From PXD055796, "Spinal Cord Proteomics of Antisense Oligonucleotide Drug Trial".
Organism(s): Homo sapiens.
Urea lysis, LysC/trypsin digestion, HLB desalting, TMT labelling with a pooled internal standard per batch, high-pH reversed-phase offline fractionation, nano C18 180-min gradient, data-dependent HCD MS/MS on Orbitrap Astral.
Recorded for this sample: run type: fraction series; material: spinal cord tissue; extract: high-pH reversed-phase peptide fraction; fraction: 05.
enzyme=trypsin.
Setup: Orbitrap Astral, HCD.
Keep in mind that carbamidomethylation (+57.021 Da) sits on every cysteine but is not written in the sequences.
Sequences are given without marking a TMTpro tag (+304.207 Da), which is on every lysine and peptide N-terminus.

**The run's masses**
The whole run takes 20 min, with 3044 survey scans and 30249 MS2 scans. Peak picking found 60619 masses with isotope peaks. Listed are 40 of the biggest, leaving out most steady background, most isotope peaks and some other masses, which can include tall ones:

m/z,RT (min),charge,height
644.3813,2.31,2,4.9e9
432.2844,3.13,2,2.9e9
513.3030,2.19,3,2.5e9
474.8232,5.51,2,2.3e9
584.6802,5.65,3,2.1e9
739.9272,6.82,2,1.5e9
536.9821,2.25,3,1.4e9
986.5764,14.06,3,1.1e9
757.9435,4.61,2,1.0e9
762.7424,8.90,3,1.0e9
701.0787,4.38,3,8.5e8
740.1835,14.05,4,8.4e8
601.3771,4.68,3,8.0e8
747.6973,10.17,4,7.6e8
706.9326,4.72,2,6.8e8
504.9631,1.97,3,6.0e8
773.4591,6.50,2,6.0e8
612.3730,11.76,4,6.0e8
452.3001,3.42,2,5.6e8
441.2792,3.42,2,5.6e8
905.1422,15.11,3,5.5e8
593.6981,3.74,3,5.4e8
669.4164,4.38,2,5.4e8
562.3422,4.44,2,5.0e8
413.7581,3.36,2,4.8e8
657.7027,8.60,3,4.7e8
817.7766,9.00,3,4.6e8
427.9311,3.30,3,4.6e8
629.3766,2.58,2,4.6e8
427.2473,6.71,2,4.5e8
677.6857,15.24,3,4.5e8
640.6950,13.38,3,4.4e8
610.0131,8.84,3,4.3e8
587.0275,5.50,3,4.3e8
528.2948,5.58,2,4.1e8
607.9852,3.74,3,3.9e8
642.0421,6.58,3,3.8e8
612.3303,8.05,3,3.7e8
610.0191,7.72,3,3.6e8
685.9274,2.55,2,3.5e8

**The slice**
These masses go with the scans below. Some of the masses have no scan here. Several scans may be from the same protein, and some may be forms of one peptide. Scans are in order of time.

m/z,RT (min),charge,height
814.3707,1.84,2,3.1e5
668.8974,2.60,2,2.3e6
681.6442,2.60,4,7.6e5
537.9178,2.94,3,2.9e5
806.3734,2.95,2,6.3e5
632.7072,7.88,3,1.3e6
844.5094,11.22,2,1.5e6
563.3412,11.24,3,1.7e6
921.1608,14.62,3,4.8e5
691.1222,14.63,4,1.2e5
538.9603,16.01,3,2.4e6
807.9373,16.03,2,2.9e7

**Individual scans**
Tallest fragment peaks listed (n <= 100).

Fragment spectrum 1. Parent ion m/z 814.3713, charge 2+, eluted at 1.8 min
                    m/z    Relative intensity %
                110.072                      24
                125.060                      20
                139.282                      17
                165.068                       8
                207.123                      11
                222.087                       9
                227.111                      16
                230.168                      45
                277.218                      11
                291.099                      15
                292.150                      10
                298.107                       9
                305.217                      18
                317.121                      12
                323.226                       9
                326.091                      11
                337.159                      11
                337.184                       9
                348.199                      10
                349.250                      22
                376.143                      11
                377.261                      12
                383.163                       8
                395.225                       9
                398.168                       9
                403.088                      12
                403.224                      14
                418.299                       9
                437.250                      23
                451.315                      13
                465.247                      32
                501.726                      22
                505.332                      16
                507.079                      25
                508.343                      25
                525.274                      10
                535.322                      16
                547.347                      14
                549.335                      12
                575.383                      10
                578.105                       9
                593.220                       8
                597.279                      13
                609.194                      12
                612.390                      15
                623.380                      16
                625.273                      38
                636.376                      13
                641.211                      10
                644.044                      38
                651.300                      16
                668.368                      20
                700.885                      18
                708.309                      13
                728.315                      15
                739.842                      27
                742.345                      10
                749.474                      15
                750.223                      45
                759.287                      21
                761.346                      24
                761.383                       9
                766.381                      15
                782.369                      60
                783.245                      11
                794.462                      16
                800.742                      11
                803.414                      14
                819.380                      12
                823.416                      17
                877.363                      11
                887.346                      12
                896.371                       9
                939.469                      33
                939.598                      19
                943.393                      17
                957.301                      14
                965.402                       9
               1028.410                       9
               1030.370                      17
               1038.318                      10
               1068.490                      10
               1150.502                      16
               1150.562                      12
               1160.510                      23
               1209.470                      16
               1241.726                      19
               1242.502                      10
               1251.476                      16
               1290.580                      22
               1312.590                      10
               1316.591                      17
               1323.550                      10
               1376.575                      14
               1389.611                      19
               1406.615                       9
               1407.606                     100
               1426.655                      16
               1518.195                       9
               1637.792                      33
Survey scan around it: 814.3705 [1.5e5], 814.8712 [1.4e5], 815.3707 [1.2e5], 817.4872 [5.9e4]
Fragment matches: 451.315: y1 +K, 508.343: y2 +G, 668.368: y3 +C, 465.247: b1 +C, 625.273: b2 +C, 939.469: y6-CH4SO, 708.309: b3-CH4SO, 896.371: b5-CH4SO, 437.250: a1, 597.279: a2, 782.369: precursor-CH4SO^2
Call: CCM[Oxidation]GMCGK, probability 0.50 or CCMGM[Oxidation]CGK, probability 0.40
Source protein: Antileukoproteinase (SLPI, P03973)

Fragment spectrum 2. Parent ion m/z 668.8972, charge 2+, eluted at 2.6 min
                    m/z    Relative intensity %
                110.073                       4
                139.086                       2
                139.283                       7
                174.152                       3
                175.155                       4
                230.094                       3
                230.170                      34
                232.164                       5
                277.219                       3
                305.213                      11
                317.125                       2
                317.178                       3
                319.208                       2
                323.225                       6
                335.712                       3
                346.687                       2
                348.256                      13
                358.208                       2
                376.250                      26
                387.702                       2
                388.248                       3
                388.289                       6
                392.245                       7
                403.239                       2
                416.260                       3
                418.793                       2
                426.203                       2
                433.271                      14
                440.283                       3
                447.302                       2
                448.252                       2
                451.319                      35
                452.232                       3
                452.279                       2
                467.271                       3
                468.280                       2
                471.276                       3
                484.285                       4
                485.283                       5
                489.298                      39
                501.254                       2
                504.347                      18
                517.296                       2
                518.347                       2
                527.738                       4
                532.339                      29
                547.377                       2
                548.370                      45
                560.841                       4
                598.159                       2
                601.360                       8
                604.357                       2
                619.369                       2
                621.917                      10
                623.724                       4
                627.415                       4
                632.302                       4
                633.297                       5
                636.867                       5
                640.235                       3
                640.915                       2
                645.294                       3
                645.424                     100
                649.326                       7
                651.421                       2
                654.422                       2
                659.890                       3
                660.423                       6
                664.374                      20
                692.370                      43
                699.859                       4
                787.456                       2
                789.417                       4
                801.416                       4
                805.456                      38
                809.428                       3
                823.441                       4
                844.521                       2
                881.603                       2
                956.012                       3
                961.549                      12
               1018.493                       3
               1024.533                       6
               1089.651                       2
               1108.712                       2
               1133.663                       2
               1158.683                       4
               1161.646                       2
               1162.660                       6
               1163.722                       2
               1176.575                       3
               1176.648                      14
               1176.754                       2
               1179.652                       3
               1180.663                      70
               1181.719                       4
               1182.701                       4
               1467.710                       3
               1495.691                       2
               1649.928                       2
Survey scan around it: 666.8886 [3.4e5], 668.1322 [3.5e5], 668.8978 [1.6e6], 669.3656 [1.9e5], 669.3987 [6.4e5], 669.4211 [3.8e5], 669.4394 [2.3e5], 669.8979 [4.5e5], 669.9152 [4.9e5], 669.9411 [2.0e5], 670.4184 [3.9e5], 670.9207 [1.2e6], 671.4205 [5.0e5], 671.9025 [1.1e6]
Fragment matches: 451.319: y1 +K, 548.370: y2 +P, 645.424: y3 +P, 805.456: y4 +C, 961.549: y6 +GV, 376.250: b1 +A, 433.271: b2 +G, 532.339: b3 +V, 692.370: b4 +C, 789.417: b5 +P, 627.415: y3-H2O, 348.256: a1, 504.347: a3, 664.374: a4, 659.890: precursor-H2O^2, 317.125: internal-GVC, 305.213: cleaved tag
Call: AGVCPPK, probability 0.99
Source protein: Antileukoproteinase (SLPI, P03973)

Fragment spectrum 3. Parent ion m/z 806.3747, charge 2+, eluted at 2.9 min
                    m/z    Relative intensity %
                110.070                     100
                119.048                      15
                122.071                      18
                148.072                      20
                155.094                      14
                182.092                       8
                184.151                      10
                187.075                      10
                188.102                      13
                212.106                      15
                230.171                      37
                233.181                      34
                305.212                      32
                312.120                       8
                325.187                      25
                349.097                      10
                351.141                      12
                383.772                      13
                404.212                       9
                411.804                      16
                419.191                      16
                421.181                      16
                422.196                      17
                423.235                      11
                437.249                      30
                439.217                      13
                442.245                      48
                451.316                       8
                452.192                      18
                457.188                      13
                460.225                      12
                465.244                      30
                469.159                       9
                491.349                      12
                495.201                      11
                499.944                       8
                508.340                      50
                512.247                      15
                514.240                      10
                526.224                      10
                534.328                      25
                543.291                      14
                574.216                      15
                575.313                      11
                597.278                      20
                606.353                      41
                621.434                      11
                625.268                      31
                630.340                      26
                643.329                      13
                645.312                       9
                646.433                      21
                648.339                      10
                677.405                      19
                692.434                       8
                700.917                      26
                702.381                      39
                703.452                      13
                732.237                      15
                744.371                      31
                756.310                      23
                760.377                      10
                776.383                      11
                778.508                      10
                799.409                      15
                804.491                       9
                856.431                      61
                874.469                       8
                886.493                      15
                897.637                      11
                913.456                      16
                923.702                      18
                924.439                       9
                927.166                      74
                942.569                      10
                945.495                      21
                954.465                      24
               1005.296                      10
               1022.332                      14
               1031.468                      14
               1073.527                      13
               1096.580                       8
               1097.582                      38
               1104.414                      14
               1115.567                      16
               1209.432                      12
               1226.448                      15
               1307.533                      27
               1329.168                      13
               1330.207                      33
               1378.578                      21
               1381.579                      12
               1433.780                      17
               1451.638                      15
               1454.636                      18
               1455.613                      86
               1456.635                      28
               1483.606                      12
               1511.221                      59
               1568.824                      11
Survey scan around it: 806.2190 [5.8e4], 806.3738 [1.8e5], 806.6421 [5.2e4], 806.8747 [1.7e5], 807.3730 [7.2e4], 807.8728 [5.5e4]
Fragment matches: 451.316: y1 +K, 508.340: y2 +G, 799.409: y4 +MC, 856.431: y5 +G, 465.244: b1 +C, 625.268: b2 +C, 756.310: b3 +M, 1104.414: b6 +GMC, 437.249: a1, 597.278: a2, 305.212: cleaved tag
Call: CCMGMCGK, probability 0.90
Source protein: Antileukoproteinase (SLPI, P03973)

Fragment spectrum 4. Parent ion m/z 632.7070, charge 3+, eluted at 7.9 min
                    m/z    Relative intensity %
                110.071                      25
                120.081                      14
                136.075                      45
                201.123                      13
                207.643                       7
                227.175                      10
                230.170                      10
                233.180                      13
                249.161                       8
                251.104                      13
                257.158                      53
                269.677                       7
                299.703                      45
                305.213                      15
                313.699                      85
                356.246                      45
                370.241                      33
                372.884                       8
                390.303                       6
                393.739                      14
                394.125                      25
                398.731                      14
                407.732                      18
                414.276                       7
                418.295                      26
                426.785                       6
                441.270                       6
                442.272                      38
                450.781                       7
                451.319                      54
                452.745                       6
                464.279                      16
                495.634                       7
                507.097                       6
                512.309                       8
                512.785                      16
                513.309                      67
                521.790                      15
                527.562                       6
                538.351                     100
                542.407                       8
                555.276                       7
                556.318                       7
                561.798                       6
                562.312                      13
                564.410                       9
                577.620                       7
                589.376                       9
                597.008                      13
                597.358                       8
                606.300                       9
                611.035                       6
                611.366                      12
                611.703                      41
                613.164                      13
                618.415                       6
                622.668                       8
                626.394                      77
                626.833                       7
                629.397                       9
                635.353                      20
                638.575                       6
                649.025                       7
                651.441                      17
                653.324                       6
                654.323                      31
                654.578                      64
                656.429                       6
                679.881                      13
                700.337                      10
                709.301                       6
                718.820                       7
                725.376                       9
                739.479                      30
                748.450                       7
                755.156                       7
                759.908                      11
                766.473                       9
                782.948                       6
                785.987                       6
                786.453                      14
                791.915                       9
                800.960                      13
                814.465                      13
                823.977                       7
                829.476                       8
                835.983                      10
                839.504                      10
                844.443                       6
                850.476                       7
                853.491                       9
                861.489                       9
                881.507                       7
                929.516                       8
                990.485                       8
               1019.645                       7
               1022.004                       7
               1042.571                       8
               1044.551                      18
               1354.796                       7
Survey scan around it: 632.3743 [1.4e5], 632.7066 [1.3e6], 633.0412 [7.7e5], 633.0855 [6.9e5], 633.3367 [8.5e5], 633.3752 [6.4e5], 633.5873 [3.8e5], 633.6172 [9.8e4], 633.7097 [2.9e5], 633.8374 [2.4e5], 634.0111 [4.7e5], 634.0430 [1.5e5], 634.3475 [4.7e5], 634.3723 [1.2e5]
Fragment matches: 451.319: y1 +K, 538.351: y2 +S, 269.677: y2^2, 651.441: y3 +L, 766.473: y4 +D, 1044.551: y6 +YD, 442.272: b1 +H, 513.309: b2 +A, 257.158: b2^2, 626.394: b3 +L, 313.699: b3^2, 739.479: b4 +I, 370.241: b4^2, 426.785: b5^2 +I, 679.881: b9^2, 748.450: y4-H2O, 414.276: a1, 201.123: internal-LS, 227.175: internal-LI, 394.125: internal-YDD, 110.071: imm. H, 136.075: imm. Y, 305.213: cleaved tag
Call: HALIIYDDLSK, probability 0.99
Source protein: ATP synthase F(1) complex subunit alpha, mitochondrial (ATP5F1A, P25705)

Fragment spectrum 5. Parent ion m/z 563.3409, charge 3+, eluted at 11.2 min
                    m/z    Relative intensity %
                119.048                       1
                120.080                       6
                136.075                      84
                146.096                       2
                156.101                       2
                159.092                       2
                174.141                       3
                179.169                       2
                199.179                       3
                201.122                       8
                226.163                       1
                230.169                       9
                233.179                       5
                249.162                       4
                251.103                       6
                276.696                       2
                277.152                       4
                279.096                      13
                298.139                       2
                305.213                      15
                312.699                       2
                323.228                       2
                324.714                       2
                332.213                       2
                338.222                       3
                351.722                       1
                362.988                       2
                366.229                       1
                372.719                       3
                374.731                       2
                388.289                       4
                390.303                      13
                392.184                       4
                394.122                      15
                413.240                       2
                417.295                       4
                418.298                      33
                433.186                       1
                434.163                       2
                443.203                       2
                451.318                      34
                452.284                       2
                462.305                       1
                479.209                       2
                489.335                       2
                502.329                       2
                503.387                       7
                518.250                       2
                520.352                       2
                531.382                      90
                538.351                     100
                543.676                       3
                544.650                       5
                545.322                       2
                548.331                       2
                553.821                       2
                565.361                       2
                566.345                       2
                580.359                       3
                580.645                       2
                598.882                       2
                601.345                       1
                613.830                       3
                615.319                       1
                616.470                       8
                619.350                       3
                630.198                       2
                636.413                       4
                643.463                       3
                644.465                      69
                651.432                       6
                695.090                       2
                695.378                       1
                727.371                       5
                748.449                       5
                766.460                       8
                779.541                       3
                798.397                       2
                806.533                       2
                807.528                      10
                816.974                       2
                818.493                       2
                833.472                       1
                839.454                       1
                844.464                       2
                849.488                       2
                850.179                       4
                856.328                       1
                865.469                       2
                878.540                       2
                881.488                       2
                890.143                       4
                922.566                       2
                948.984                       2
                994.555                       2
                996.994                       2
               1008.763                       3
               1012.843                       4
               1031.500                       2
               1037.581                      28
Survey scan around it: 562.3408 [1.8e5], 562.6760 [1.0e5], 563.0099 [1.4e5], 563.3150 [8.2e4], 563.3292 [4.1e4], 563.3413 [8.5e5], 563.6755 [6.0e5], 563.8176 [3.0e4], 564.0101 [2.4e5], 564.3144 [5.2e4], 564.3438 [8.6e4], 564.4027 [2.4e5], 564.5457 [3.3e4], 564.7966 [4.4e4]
Relative to scan 4, this peptide measures about 208.10 Da lighter. Shared peaks include scan 4's y1, y2, y3 and y4. Moved by the same mass: that scan's b3 to 418.298 (b1 here), b4 to 531.382 (b2 here).
Fragment matches: 451.318: y1 +K, 226.163: y1^2, 538.351: y2 +S, 651.432: y3 +L, 766.460: y4 +D, 881.488: y5 +D, 418.298: b1 +L, 531.382: b2 +I, 644.465: b3 +I, 807.528: b4 +Y, 1037.581: b6 +DD, 748.449: y4-H2O, 374.731: y4-H2O^2, 390.303: a1, 503.387: a2, 616.470: a3, 201.122: internal-LS, 249.162: internal-IY-CO, 251.103: internal-YD-CO, 277.152: internal-IY, 279.096: internal-YD, 394.122: internal-YDD, 136.075: imm. Y, 305.213: cleaved tag
Call: LIIYDDLSK, probability 0.99
Source protein: ATP synthase F(1) complex subunit alpha, mitochondrial (ATP5F1A, P25705)

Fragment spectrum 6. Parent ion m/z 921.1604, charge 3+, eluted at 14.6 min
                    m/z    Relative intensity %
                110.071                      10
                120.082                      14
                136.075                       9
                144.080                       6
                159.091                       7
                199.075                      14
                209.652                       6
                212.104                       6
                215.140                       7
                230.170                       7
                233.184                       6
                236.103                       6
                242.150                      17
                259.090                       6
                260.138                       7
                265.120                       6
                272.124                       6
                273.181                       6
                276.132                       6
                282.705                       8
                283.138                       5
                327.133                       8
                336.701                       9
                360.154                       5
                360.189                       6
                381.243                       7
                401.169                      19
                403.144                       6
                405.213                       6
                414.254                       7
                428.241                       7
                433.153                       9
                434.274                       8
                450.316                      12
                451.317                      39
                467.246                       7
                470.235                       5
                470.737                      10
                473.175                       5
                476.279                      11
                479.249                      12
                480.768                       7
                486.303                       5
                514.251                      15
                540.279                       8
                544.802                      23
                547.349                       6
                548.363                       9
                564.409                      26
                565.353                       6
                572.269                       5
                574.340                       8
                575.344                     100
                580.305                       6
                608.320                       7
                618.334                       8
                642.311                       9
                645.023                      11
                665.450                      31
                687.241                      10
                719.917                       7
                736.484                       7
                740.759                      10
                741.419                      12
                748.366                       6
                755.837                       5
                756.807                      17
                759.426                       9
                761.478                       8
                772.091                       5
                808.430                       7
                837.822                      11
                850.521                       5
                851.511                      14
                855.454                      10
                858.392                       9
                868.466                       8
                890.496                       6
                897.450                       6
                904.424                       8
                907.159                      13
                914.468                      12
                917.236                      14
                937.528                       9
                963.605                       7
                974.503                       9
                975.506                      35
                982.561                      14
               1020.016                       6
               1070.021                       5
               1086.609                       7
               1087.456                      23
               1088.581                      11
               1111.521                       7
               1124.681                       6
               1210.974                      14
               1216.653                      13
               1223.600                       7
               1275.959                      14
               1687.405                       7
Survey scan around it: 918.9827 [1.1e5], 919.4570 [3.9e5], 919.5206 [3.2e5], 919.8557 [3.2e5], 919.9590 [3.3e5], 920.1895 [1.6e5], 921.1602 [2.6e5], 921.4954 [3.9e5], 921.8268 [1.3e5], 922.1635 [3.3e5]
Fragment matches: 451.317: y1 +K, 564.409: y2 +L, 282.705: y2^2, 665.450: y3 +T, 736.484: y4 +A, 851.511: y5 +D, 982.561: y6 +M, 476.279: b2 +GN, 575.344: b3 +V, 759.426: b5 +PS, 975.506: b7 +SE, 1088.581: b8 +L, 1216.653: b9 +Q, 741.419: b5-H2O, 547.349: a3, 272.124: internal-PSS, 405.213: internal-QIY, 433.153: internal-WMD, 514.251: internal-PSSEL, 642.311: internal-PSSELQ, 136.075: imm. Y, 159.091: imm. W
Call: GNVPSSELQIYTWMDATLK, probability 0.99
Source protein: Histone deacetylase complex subunit SAP18 (SAP18, O00422)

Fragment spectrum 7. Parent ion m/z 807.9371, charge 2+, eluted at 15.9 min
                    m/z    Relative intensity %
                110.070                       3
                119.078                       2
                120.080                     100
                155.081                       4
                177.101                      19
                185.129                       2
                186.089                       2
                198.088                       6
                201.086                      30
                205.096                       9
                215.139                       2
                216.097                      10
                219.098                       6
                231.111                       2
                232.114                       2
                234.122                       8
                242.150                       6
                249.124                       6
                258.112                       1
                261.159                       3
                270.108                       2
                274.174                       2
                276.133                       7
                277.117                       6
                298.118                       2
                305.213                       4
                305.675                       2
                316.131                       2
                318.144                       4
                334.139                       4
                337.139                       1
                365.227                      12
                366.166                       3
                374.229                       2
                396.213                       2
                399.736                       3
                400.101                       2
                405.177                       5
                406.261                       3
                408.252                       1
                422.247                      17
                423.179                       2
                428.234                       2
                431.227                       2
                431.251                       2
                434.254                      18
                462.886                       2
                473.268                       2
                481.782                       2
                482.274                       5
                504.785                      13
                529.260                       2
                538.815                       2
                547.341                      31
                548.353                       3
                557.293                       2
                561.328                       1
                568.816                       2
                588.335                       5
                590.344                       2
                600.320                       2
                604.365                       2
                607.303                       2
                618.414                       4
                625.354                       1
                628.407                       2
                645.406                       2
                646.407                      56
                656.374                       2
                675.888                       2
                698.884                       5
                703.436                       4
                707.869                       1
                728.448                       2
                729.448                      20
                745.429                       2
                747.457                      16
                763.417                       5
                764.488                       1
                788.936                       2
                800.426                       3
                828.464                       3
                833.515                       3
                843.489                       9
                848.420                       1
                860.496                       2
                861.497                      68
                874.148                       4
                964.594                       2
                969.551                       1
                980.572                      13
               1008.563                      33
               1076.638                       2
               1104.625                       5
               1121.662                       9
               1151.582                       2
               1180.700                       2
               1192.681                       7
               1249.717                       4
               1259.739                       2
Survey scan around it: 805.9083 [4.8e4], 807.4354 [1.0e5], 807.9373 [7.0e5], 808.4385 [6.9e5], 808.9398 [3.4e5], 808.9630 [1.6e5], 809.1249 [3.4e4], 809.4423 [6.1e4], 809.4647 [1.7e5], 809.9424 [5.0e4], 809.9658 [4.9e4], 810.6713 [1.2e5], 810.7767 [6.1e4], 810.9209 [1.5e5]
Fragment matches: 219.098: y2 +EA, 366.166: y3 +F, 423.179: y4 +G, 607.303: y6 +LA, 434.254: b1 +E, 547.341: b2 +I, 646.407: b3 +V, 747.457: b4 +T, 861.497: b5 +N, 1008.563: b6 +F, 1121.662: b7 +L, 1192.681: b8 +A, 1249.717: b9 +G, 201.086: y2-H2O, 405.177: y4-H2O, 628.407: b3-H2O, 729.448: b4-H2O, 843.489: b5-H2O, 1104.625: b7-NH3, 406.261: a1, 618.414: a3, 980.572: a6, 177.101: internal-GF-CO, 185.129: internal-LA, 198.088: internal-TN-H2O, 205.096: internal-GF, 216.097: internal-TN, 242.150: internal-LAG, 249.124: internal-FE-CO, 261.159: internal-FL, 276.133: internal-AGF, 277.117: internal-FE, 316.131: internal-GFE-H2O, 334.139: internal-GFE, 120.080: imm. F, 305.213: cleaved tag
Call: EIVTNFLAGFEA, probability 0.99
Source protein: ATP synthase F(1) complex subunit alpha, mitochondrial (ATP5F1A, P25705)

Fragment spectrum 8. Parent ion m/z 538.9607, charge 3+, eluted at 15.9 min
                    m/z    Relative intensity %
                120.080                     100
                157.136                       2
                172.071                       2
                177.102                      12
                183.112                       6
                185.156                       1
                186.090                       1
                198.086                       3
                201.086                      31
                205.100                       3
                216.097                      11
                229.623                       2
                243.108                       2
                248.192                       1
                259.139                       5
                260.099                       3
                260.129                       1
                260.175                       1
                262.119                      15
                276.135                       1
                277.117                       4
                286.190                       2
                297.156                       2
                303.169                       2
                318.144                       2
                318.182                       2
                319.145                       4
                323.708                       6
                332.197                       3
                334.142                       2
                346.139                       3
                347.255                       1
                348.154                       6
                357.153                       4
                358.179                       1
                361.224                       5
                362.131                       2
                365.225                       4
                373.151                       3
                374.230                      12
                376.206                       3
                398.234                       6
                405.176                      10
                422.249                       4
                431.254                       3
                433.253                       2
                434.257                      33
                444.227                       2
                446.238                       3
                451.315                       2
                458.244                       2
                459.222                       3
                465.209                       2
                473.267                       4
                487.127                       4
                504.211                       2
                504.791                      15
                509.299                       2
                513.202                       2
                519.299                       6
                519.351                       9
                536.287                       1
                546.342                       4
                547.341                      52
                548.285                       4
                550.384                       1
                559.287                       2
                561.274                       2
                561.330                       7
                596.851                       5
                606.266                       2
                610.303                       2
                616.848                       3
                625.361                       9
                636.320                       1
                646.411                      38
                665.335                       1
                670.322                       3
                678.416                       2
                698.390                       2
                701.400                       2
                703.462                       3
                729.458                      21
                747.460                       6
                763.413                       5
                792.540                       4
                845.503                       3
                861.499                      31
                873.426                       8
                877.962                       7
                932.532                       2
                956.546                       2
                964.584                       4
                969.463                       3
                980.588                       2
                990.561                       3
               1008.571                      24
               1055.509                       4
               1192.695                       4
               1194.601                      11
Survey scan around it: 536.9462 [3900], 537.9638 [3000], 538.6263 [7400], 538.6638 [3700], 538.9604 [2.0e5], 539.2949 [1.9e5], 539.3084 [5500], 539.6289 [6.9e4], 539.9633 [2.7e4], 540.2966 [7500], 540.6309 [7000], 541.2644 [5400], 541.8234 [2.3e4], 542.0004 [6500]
The same neutral mass as scan 7, at another charge and at about the same time. Recurring here: scan 7's b1, b2, b3, b4, b5, b6 and b8.
Fragment matches: 969.463: y9, 434.257: b1 +E, 547.341: b2 +I, 646.411: b3 +V, 747.460: b4 +T, 861.499: b5 +N, 1008.571: b6 +F, 1192.695: b8 +LA, 201.086: y2-H2O, 348.154: y3-H2O, 405.176: y4-H2O, 990.561: b6-H2O, 519.351: a2, 198.086: internal-TN-H2O, 216.097: internal-TN, 262.119: internal-NF, 276.135: internal-AGF, 277.117: internal-FE, 332.197: internal-FLA, 334.142: internal-GFE, 446.238: internal-NFLA, 120.080: imm. F
Call: EIVTNFLAGFEA, probability 0.99
Source protein: ATP synthase F(1) complex subunit alpha, mitochondrial (ATP5F1A, P25705)

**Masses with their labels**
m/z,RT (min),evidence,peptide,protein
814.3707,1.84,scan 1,CCM[Oxidation]GMCGK (site uncertain),SLPI
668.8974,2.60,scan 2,AGVCPPK,SLPI
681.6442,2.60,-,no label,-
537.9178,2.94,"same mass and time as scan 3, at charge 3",CCMGMCGK,SLPI
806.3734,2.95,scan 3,CCMGMCGK,SLPI
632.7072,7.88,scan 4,HALIIYDDLSK,ATP5F1A
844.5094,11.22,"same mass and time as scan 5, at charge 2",LIIYDDLSK,ATP5F1A
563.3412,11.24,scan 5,LIIYDDLSK,ATP5F1A
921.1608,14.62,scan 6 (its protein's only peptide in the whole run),GNVPSSELQIYTWMDATLK,SAP18 (rests on one peptide)
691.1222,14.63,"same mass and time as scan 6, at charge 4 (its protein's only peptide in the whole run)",GNVPSSELQIYTWMDATLK,SAP18 (rests on one peptide)
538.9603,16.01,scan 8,EIVTNFLAGFEA,ATP5F1A
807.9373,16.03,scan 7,EIVTNFLAGFEA,ATP5F1A

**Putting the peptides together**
- Scans 1, 2 and 3: 2 peptides of Antileukoproteinase (SLPI, P03973). These scans cover residues 32-38 and 117-124 of its 132 residues.
- Scans 4, 5, 7 and 8: 3 peptides of ATP synthase F(1) complex subunit alpha, mitochondrial (ATP5F1A, P25705). These scans cover residues 306-316 and 542-553 of its 553 residues.